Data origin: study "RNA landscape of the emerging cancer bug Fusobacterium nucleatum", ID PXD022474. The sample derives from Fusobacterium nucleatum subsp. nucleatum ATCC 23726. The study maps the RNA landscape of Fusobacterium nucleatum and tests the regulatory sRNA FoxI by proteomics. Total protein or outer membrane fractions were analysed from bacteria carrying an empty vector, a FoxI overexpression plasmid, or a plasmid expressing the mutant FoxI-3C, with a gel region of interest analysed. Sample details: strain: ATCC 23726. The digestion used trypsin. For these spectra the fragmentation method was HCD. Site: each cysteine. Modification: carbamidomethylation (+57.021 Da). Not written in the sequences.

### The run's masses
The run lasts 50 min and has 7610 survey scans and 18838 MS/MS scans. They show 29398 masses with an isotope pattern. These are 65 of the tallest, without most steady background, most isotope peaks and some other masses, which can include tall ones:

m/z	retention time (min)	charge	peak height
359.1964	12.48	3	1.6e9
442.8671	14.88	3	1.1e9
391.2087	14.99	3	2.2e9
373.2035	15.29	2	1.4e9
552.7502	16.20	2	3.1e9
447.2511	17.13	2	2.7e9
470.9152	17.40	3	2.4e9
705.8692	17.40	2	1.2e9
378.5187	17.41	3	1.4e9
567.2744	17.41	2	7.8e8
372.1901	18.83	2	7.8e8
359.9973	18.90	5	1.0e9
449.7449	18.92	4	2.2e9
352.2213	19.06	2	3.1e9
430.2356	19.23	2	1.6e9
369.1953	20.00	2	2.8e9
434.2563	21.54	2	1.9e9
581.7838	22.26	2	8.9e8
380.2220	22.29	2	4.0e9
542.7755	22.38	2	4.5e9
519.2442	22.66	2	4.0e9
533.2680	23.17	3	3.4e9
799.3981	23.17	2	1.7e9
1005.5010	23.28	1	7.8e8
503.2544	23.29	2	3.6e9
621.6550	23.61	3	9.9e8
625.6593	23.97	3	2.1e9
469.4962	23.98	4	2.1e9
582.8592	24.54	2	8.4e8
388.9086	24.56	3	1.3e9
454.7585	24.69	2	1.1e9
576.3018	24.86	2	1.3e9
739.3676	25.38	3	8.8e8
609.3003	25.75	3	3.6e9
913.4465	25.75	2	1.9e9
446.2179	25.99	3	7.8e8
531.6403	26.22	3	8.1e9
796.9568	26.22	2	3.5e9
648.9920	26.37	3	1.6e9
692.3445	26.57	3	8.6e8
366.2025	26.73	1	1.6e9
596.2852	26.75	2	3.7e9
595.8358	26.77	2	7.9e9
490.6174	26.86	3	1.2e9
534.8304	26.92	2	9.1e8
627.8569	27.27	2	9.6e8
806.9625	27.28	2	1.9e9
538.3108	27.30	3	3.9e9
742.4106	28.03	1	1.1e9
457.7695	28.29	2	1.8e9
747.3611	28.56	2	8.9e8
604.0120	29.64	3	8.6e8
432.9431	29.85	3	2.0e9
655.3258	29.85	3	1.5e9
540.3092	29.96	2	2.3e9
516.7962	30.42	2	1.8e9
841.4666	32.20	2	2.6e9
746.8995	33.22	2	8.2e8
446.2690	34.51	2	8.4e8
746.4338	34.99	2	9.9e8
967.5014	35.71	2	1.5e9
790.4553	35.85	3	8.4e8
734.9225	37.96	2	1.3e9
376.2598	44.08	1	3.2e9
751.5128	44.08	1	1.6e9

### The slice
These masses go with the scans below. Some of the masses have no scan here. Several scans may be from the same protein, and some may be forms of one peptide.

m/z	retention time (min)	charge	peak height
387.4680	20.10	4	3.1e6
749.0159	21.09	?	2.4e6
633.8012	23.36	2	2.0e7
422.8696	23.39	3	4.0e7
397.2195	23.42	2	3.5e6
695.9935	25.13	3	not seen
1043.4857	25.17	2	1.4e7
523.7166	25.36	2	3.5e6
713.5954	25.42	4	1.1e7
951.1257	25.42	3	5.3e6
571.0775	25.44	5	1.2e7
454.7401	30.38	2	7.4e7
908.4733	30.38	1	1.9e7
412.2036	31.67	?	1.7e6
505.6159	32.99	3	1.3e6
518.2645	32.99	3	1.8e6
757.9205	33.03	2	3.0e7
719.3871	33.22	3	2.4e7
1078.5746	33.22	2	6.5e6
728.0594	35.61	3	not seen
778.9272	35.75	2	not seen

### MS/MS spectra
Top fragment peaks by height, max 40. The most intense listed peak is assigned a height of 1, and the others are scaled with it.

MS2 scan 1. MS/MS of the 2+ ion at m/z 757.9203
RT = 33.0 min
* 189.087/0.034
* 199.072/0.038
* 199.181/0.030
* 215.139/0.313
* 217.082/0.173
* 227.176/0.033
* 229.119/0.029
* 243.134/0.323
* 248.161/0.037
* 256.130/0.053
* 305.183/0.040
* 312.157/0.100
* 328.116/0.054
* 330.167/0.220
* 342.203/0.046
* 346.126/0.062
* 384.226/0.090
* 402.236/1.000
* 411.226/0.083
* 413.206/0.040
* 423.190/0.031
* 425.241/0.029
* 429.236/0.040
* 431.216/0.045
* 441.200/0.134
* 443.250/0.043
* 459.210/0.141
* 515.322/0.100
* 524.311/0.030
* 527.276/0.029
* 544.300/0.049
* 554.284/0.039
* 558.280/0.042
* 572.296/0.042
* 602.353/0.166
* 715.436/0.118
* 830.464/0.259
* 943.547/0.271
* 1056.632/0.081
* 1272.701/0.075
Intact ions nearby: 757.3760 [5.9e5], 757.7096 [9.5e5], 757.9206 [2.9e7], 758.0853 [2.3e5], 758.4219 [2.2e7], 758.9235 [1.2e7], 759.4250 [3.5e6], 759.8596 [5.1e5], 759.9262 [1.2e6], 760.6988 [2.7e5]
Explained peaks: 248.16 [y(2) +TK] | 305.18 [y(3) +G] | 402.24 [y(4) +P] | 515.32 [y(5) +L] | 602.35 [y(6) +S] | 715.44 [y(7) +I] | 830.46 [y(8) +D] | 943.55 [y(9) +I] | 1056.63 [y(10) +I] | 1272.70 [y(12) +SE] | 243.13 [b(2) +LE] | 330.17 [b(3) +S] | 459.21 [b(4) +E] | 572.30 [b(5) +I] | 384.23 [y(4)-18] | 312.16 [b(3)-18] | 441.20 [b(4)-18] | 554.28 [b(5)-18] | 215.14 [a(2)] | 431.22 [a(4)] | 544.30 [a(5)] | 189.09 [int(ES-28)] | 199.07 [int(ES-18)] | 199.18 [int(II-28)] | 217.08 [int(ES)] | 227.18 [int(II)] | 229.12 [int(ID)] | 256.13 [int(PGT)] | 328.12 [int(ESE-18)] | 342.20 [int(IID)] | 346.13 [int(ESE)] | 429.24 [int(IDIS)] | 443.25 [int(SEII)]
Ranked matches:
* LESEIIDISLPGTK	almost certain, 99%
Source protein: Phenylalanine--tRNA ligase alpha subunit (pheS, Q8RHB4)

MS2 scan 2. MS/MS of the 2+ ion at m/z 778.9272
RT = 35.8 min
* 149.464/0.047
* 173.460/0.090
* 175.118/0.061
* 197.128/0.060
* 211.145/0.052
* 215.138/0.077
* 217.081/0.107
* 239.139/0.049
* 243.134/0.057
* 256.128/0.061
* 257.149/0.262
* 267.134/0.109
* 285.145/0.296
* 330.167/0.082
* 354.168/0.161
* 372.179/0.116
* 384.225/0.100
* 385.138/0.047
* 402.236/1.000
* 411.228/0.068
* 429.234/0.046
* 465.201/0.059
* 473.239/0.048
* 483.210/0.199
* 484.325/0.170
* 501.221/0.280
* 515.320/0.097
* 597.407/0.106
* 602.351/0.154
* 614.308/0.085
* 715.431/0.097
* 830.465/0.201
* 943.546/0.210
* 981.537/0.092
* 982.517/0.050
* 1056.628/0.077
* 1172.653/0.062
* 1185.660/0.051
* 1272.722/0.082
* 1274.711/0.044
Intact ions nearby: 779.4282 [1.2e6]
Relative to scan 1, the neutral mass is about 42.01 Da heavier. Recurring here: that scan's y(4), y(5), y(6), y(7), y(8), y(9), y(10) and y(12). Shifted by that mass: that scan's b(2) to 285.15, b(3) to 372.18, b(4) to 501.22, b(5) to 614.31.
Explained peaks: 402.24 [y(4)] | 515.32 [y(5) +L] | 602.35 [y(6) +S] | 715.43 [y(7) +I] | 830.47 [y(8) +D] | 943.55 [y(9) +I] | 1056.63 [y(10) +I] | 1185.66 [y(11) +E] | 1272.72 [y(12) +S] | 285.15 [b(2) +[Acetyl]-LE] | 372.18 [b(3) +S] | 501.22 [b(4) +E] | 614.31 [b(5) +I] | 384.23 [y(4)-18] | 267.13 [b(2)-18] | 354.17 [b(3)-18] | 483.21 [b(4)-18] | 257.15 [a(2)] | 211.15 [int(LP)] | 215.14 [int(EI-28)] | 217.08 [int(ES)] | 243.13 [int(EI)] | 256.13 [int(PGT)] | 330.17 [int(SEI)] | 429.23 [int(IDIS)]
Ranked matches:
* [Acetyl]-LESEIIDISLPGTK	highly likely, 85%
* another sequence or form	less likely, 15%
Source protein: Phenylalanine--tRNA ligase alpha subunit (pheS, Q8RHB4)

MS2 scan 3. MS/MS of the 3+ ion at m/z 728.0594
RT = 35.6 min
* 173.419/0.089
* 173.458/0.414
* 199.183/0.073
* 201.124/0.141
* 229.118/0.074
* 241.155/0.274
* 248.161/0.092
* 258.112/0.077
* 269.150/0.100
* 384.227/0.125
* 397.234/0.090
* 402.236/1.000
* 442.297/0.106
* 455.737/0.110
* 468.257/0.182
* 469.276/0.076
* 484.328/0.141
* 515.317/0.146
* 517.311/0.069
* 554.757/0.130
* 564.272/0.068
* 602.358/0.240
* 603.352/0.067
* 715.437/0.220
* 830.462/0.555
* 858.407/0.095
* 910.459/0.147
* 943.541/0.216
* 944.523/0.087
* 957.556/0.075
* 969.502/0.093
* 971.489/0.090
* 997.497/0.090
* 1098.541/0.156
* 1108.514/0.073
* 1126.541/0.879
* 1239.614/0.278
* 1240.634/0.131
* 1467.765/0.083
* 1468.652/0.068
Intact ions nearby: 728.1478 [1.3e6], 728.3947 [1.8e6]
Relative to scan 1, this peptide measures about 667.33 Da heavier. Shared peaks include scan 1's y(2), y(4), y(5), y(6), y(7), y(8) and y(9). Shifted by that mass: that scan's b(2) to 910.46 (b(7) here), b(3) to 997.50 (b(8) here), b(4) to 1126.54 (b(9) here), b(5) to 1239.61 (b(10) here).
Explained peaks: 248.16 [y(2) +TK] | 402.24 [y(4) +PG] | 515.32 [y(5) +L] | 602.36 [y(6) +S] | 715.44 [y(7) +I] | 830.46 [y(8) +D] | 943.54 [y(9) +I] | 269.15 [b(2) +[Delta:H(2)C(2)]-EL] | 910.46 [b(7)] | 455.74 [b(7)(2+)] | 997.50 [b(8) +S] | 1126.54 [b(9) +E] | 1239.61 [b(10) +I] | 384.23 [y(4)-18] | 241.16 [a(2)] | 969.50 [a(8)] | 1098.54 [a(9)] | 201.12 [int(IS)] | 229.12 [int(ID)]
Ranked matches:
* [Delta:H(2)C(2)]-ELNERLESEIIDISLPGTK	more likely than not, 80%
* another sequence or form	less likely, 20%
Source protein: Phenylalanine--tRNA ligase alpha subunit (pheS, Q8RHB4), if the peptide is right

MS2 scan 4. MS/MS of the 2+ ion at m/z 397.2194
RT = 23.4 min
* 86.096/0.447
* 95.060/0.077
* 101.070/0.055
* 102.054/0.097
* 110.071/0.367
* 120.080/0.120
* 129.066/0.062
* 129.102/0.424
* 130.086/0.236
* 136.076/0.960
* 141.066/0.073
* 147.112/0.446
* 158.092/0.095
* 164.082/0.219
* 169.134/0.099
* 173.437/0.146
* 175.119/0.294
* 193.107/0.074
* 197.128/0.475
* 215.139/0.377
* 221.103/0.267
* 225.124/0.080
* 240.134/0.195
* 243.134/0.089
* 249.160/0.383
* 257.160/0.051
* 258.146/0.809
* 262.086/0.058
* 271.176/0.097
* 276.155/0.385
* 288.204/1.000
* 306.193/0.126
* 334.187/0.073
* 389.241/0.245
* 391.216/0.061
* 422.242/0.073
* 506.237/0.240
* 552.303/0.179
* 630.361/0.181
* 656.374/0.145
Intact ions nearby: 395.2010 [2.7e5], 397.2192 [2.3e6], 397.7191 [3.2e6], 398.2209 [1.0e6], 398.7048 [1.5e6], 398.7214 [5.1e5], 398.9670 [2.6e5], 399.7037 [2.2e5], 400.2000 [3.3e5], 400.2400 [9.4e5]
Explained peaks: 175.12 [y(1) +R] | 288.20 [y(2) +L] | 630.36 [y(6)] | 164.08 [b(1) +[Delta:H(2)C(2)]-H] | 221.10 [b(2) +G] | 334.19 [b(3) +I] | 506.24 [b(5) +GD] | 158.09 [y(1)-17] | 271.18 [y(2)-17] | 193.11 [a(2)] | 306.19 [a(3)] | 86.10 [immonium L/I] | 110.07 [immonium H]
Ranked matches:
* [Delta:H(2)C(2)]-HGIGDLR	more likely than not, 80%
* another sequence or form	less likely, 20%
Source protein: Phenylalanine--tRNA ligase alpha subunit (pheS, Q8RHB4), if the peptide is right

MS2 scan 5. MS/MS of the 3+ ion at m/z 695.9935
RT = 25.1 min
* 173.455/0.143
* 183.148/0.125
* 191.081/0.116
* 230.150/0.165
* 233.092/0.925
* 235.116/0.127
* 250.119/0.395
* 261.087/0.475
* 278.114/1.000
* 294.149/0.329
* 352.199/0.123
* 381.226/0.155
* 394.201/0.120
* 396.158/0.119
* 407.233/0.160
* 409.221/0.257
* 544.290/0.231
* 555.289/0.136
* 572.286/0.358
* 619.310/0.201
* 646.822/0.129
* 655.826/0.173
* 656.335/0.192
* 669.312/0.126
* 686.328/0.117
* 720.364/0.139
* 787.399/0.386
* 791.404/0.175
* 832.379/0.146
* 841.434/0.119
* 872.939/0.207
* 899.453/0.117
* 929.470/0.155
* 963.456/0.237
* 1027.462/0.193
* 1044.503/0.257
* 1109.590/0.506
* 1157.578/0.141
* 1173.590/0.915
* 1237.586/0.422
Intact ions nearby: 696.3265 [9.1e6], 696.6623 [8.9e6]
Explained peaks: 294.15 [y(2) +M[Oxidation]K] | 407.23 [y(3) +L] | 1237.59 [y(10)] | 278.11 [b(2) +YN] | 230.15 [y(2)-64] | 619.31 [y(5)-64] | 720.36 [y(6)-64] | 1173.59 [y(10)-64] | 261.09 [b(2)-17] | 250.12 [a(2)] | 352.20 [int(TIH)] | 409.22 [int(GTIH)]
Ranked matches:
* YNYGTIHPINETM[Oxidation]ELM[Oxidation]K	highly likely, 90%
Source protein: Phenylalanine--tRNA ligase alpha subunit (pheS, Q8RHB4)

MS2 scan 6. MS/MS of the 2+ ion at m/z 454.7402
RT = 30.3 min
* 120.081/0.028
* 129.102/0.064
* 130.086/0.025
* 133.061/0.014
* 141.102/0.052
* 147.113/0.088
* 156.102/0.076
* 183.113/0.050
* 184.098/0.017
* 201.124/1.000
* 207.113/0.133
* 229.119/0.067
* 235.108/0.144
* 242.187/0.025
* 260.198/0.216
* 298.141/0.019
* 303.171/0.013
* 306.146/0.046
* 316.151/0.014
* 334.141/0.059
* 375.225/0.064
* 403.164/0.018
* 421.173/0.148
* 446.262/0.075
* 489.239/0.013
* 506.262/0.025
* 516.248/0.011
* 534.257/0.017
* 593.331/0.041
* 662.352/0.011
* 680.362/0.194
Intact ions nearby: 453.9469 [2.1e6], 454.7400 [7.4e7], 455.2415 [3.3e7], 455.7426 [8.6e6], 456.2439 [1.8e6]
Explained peaks: 147.11 [y(1) +K] | 260.20 [y(2) +L] | 375.23 [y(3) +D] | 446.26 [y(4) +A] | 593.33 [y(5) +F] | 680.36 [y(6) +S] | 229.12 [b(2) +DI] | 316.15 [b(3) +S] | 534.26 [b(5) +FA] | 129.10 [y(1)-18] | 130.09 [y(1)-17] | 242.19 [y(2)-18] | 662.35 [y(6)-18] | 298.14 [b(3)-18] | 516.25 [b(5)-18] | 201.12 [a(2)] | 506.26 [a(5)] | 207.11 [int(SF-28)] | 235.11 [int(SF)] | 306.15 [int(SFA)] | 334.14 [int(FAD)] | 421.17 [int(SFAD)] | 120.08 [immonium F]
Ranked matches:
* DISFADLK	almost certain, 99%
Source protein: Phenylalanine--tRNA ligase alpha subunit (pheS, Q8RHB4)

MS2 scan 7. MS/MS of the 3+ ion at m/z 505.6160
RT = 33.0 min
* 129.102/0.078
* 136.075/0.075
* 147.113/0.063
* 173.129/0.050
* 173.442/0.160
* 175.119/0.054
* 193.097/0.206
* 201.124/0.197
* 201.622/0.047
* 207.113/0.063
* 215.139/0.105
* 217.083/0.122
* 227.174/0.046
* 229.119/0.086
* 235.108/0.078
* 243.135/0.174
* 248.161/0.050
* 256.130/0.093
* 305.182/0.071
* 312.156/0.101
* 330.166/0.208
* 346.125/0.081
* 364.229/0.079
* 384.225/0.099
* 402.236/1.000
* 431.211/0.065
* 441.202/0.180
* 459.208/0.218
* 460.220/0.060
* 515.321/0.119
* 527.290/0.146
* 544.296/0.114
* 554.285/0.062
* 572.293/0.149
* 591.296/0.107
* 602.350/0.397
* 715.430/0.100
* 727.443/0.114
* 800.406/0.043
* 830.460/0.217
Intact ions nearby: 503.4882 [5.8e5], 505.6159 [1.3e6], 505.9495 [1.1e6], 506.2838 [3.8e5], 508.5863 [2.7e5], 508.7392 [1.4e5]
Same neutral mass as scan 1, in a different charge state and at about the same time. The peaks in common include that scan's b(5), y(2), y(3), y(4), y(5), y(6), y(7) and y(8).
Explained peaks: 147.11 [y(1) +K] | 248.16 [y(2) +T] | 305.18 [y(3) +G] | 402.24 [y(4) +P] | 201.62 [y(4)(2+)] | 515.32 [y(5) +L] | 602.35 [y(6) +S] | 715.43 [y(7) +I] | 830.46 [y(8) +D] | 243.14 [b(2) +LE] | 330.17 [b(3) +S] | 459.21 [b(4) +E] | 572.29 [b(5) +I] | 800.41 [b(7) +ID] | 129.10 [y(1)-18] | 384.23 [y(4)-18] | 312.16 [b(3)-18] | 441.20 [b(4)-18] | 554.29 [b(5)-18] | 215.14 [a(2)] | 431.21 [a(4)] | 544.30 [a(5)] | 173.13 [int(IS-28)] | 201.12 [int(IS)] | 217.08 [int(ES)] | 227.17 [int(II)] | 229.12 [int(ID)] | 256.13 [int(PGT)] | 346.13 [int(ESE)]
Ranked matches:
* LESEIIDISLPGTK	almost certain, 99%
Source protein: Phenylalanine--tRNA ligase alpha subunit (pheS, Q8RHB4)

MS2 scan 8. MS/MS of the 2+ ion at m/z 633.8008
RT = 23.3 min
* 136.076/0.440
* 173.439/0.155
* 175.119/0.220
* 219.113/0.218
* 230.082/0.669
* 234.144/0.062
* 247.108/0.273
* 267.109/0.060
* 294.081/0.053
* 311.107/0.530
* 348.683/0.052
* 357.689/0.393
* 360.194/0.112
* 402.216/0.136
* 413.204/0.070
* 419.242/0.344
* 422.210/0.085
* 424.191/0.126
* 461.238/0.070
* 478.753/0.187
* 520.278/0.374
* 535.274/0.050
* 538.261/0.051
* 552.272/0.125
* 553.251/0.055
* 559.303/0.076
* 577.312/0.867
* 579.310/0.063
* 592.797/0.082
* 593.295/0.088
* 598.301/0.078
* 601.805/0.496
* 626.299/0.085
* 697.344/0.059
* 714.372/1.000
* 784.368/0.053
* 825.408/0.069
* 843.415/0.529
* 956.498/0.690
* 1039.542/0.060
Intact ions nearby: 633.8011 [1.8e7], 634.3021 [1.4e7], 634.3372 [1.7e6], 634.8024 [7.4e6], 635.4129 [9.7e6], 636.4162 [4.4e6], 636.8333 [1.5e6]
Explained peaks: 175.12 [y(1) +R] | 419.24 [y(3) +PF] | 577.31 [y(5) +GT] | 714.37 [y(6) +H] | 357.69 [y(6)(2+)] | 843.42 [y(7) +E] | 422.21 [y(7)(2+)] | 956.50 [y(8) +L] | 478.75 [y(8)(2+)] | 552.27 [y(9)(2+) +M[Oxidation]] | 311.11 [b(2) +YM[Oxidation]] | 424.19 [b(3) +L] | 402.22 [y(3)-17] | 559.30 [y(5)-18] | 697.34 [y(6)-17] | 348.68 [y(6)-18(2+)] | 825.41 [y(7)-18] | 413.20 [y(7)-18(2+)] | 1039.54 [y(9)-64] | 247.11 [b(2)-64] | 360.19 [b(3)-64] | 626.30 [b(5)-64] | 784.37 [b(7)-64] | 601.81 [precursor-64(2+)] | 267.11 [int(EH)] | 136.08 [immonium Y]
Ranked matches:
* YM[Oxidation]LEHGTPFR	almost certain, 99%
Source protein: Phenylalanine--tRNA ligase alpha subunit (pheS, Q8RHB4)

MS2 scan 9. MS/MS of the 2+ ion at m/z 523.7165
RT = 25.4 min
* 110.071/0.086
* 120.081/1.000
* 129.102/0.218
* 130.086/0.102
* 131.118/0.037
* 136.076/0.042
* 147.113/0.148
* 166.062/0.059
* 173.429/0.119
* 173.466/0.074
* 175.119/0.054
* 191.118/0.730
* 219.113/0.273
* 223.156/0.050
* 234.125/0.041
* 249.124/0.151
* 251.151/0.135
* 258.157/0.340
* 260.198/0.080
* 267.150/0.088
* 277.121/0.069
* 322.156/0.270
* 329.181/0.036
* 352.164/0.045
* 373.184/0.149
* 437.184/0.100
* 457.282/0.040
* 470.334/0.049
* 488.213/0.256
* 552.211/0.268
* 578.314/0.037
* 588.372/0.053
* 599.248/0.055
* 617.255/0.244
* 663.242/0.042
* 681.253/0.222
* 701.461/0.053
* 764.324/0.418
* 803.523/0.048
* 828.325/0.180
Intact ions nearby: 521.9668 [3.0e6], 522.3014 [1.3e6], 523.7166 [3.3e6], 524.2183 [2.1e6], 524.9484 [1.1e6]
Explained peaks: 175.12 [y(1) +R] | 322.16 [y(2) +M[Oxidation]] | 437.18 [y(3) +D] | 552.21 [y(4) +N[Deamidated]] | 681.25 [y(5) +E] | 828.33 [y(6) +F] | 219.11 [b(2) +AF] | 258.16 [y(2)-64] | 373.18 [y(3)-64] | 488.21 [y(4)-64] | 617.26 [y(5)-64] | 663.24 [y(5)-18] | 764.32 [y(6)-64] | 191.12 [a(2)] | 249.12 [int(FE-28)] | 277.12 [int(FE)] | 120.08 [immonium F]
Ranked matches:
* AFFEN[Deamidated]DM[Oxidation]R	almost certain, 99%
Source protein: Phenylalanine--tRNA ligase alpha subunit (pheS, Q8RHB4)

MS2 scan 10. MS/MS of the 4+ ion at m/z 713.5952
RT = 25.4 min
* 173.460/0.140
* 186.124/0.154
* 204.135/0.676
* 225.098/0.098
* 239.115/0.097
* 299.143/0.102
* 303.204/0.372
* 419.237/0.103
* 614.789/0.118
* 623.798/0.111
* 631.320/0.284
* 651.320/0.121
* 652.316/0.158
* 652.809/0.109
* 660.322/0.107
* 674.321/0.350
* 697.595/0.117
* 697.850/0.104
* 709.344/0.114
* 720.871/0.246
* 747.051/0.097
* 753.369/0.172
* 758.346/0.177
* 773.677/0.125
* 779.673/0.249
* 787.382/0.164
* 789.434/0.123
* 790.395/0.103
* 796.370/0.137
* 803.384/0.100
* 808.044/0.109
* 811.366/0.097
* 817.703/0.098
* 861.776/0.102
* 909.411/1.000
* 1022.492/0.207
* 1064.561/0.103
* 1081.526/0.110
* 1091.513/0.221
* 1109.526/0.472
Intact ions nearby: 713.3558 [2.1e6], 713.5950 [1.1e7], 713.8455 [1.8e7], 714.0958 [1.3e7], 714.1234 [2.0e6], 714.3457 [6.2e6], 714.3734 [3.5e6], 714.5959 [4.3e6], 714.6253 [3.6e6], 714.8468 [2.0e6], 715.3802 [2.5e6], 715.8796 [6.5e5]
Explained peaks: 204.14 [y(2) +GK] | 303.20 [y(3) +V] | 803.38 [y(14)(2+)] | 419.24 [b(3) +VYR] | 631.32 [b(5) +PD] | 909.41 [b(7) +YD] | 1022.49 [b(8) +I] | 1109.53 [b(9) +S] | 623.80 [b(10)(2+) +H] | 674.32 [b(11)(2+) +T] | 796.37 [b(13)(2+) +PM[Oxidation]] | 779.67 [b(19)(3+)] | 186.12 [y(2)-18] | 1091.51 [b(9)-18] | 614.79 [b(10)-18(2+)] | 1081.53 [a(9)] | 697.60 [precursor-64(4+)] | 709.34 [precursor-17(4+)] | 225.10 [int(SH)] | 239.12 [int(HT)] | 697.85 [precursor-64(4+) isotope]
Ranked matches:
* VYRPDYDISHTPM[Oxidation]FHQM[Oxidation]EGLVVGK	highly likely, 90%
Source protein: Phenylalanine--tRNA ligase alpha subunit (pheS, Q8RHB4)

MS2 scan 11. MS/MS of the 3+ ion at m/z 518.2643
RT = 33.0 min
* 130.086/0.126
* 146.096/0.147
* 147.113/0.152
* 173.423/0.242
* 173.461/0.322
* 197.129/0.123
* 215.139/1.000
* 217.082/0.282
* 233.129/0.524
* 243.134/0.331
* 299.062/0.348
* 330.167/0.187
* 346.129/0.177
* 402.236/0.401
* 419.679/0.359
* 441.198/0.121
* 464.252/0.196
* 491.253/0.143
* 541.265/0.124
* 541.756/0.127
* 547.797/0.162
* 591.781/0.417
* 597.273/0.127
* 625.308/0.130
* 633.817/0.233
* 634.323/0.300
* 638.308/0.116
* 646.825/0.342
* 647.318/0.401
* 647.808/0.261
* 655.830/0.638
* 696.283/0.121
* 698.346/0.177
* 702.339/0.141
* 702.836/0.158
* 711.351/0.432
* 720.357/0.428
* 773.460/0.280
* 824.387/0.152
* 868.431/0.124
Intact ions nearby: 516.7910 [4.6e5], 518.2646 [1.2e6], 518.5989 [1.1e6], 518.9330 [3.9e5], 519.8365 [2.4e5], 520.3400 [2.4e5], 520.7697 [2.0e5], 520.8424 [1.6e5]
Compared with scan 7, this peptide measures about 37.94 Da heavier. Shared peaks include that scan's b(2), b(3), y(1) and y(4).
Explained peaks: 147.11 [y(1) +K] | 402.24 [y(4) +PGT] | 491.25 [y(9)(2+)] | 547.80 [y(10)(2+) +I] | 655.83 [y(12)(2+) +SE] | 720.36 [y(13)(2+) +E] | 243.13 [b(2) +LE] | 330.17 [b(3) +S] | 130.09 [y(1)-17] | 646.83 [y(12)-18(2+)] | 647.32 [y(12)-17(2+)] | 711.35 [y(13)-18(2+)] | 441.20 [b(4)-18] | 215.14 [a(2)] | 217.08 [int(ES)]
Ranked matches:
* LESEIIDISLPGTK and a calcium ion in place of two protons (+37.947 Da), position not fixed by the fragments	highly likely, 90%
Source protein: Phenylalanine--tRNA ligase alpha subunit (pheS, Q8RHB4)

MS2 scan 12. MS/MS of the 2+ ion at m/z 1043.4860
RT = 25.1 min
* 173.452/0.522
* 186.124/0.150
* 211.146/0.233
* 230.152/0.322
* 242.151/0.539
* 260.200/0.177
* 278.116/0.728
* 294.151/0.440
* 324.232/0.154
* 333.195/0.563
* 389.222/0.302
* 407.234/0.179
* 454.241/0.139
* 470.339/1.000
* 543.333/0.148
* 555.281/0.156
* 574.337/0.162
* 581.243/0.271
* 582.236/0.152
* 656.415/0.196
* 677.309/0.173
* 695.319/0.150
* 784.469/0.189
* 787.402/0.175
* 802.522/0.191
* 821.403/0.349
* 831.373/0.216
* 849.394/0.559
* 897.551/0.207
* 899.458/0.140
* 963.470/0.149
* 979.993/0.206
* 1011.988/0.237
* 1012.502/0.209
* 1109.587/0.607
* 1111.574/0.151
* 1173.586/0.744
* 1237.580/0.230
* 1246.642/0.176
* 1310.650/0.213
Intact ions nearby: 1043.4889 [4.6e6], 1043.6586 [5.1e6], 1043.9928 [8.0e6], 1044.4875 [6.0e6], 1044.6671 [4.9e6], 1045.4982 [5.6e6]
Same neutral mass as scan 5, in a different charge state and at about the same time. Recurring here: that scan's b(2), y(2), y(3) and y(10).
Explained peaks: 294.15 [y(2) +M[Oxidation]K] | 407.23 [y(3) +L] | 1237.58 [y(10)] | 278.12 [b(2) +YN] | 849.39 [b(7)] | 1173.59 [b(10) +PIN] | 230.15 [y(2)-64] | 389.22 [y(3)-18] | 1310.65 [y(11)-64] | 581.24 [b(5)-18] | 695.32 [b(6)-17] | 831.37 [b(7)-18] | 821.40 [a(7)] | 555.28 [int(PINET)]
Ranked matches:
* YNYGTIHPINETM[Oxidation]ELM[Oxidation]K	highly likely, 90%
Source protein: Phenylalanine--tRNA ligase alpha subunit (pheS, Q8RHB4)

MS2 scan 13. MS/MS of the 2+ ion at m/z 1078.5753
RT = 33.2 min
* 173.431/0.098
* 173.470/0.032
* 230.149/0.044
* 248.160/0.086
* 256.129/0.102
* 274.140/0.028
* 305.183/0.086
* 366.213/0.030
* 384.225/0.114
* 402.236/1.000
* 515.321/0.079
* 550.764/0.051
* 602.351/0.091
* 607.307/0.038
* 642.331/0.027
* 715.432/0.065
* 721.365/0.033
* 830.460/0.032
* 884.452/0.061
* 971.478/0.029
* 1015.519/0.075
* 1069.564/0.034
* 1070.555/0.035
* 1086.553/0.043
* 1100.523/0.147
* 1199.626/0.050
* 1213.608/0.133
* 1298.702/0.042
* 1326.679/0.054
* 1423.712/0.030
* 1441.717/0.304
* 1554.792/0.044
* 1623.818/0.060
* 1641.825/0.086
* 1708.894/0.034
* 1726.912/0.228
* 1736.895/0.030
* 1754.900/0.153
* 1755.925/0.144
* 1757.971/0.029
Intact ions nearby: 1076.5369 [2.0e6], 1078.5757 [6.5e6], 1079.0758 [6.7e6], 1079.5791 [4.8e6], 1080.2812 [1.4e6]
Relative to scan 7, this peptide measures about 641.31 Da heavier. Recurring here: that scan's y(2), y(3), y(4), y(5), y(6), y(7) and y(8). Moved by the same mass: scan 7's b(2) to 884.45 (b(7) here), b(3) to 971.48 (b(8) here), b(4) to 1100.52 (b(9) here), b(5) to 1213.61 (b(10) here), b(7) to 1441.72 (b(12) here).
Explained peaks: 248.16 [y(2) +TK] | 305.18 [y(3) +G] | 402.24 [y(4) +P] | 515.32 [y(5) +L] | 602.35 [y(6) +S] | 715.43 [y(7) +I] | 830.46 [y(8) +D] | 884.45 [b(7)] | 971.48 [b(8) +S] | 1100.52 [b(9) +E] | 550.76 [b(9)(2+)] | 1213.61 [b(10) +I] | 607.31 [b(10)(2+)] | 1326.68 [b(11) +I] | 1441.72 [b(12) +D] | 721.37 [b(12)(2+)] | 1554.79 [b(13) +I] | 1641.83 [b(14) +S] | 1754.90 [b(15) +L] | 230.15 [y(2)-18] | 384.23 [y(4)-18] | 1423.71 [b(12)-18] | 1623.82 [b(14)-18] | 1736.90 [b(15)-18] | 1298.70 [a(11)] | 1726.91 [a(15)] | 1069.56 [precursor-18(2+)] | 256.13 [int(PGT)]
Ranked matches:
* ELNERLESEIIDISLPGTK	almost certain, 99%
Source protein: Phenylalanine--tRNA ligase alpha subunit (pheS, Q8RHB4)

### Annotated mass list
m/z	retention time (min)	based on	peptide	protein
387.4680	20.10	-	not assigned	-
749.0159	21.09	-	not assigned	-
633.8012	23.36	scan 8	YM[Oxidation]LEHGTPFR	pheS
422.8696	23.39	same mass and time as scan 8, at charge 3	YM[Oxidation]LEHGTPFR	pheS
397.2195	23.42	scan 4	[Delta:H(2)C(2)]-HGIGDLR (uncertain)	pheS, if the peptide is right
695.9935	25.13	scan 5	YNYGTIHPINETM[Oxidation]ELM[Oxidation]K	pheS
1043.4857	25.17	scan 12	YNYGTIHPINETM[Oxidation]ELM[Oxidation]K	pheS
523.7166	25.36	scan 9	AFFEN[Deamidated]DM[Oxidation]R	pheS
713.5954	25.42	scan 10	VYRPDYDISHTPM[Oxidation]FHQM[Oxidation]EGLVVGK	pheS
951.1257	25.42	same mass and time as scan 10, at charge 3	VYRPDYDISHTPM[Oxidation]FHQM[Oxidation]EGLVVGK	pheS
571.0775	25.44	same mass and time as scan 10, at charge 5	VYRPDYDISHTPM[Oxidation]FHQM[Oxidation]EGLVVGK	pheS
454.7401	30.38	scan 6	DISFADLK	pheS
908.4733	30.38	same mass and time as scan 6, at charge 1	DISFADLK	pheS
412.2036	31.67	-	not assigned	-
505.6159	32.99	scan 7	LESEIIDISLPGTK	pheS
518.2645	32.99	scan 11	LESEIIDISLPGTK and a calcium ion in place of two protons (+37.947 Da), position not fixed by the fragments	pheS
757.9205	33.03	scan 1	LESEIIDISLPGTK	pheS
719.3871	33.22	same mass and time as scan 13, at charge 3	ELNERLESEIIDISLPGTK	pheS
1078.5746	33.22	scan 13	ELNERLESEIIDISLPGTK	pheS
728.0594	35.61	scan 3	[Delta:H(2)C(2)]-ELNERLESEIIDISLPGTK (uncertain)	pheS, if the peptide is right
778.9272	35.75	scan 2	[Acetyl]-LESEIIDISLPGTK	pheS

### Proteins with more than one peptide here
- Scans 1, 2, 5, 6, 7, 8, 9, 10, 11, 12 and 13: 7 peptides of Phenylalanine--tRNA ligase alpha subunit (pheS, Q8RHB4). These scans cover residues 83-118, 178-187, 194-225 and 325-332 of its 338 residues. Scans 3 and 4 may belong here too.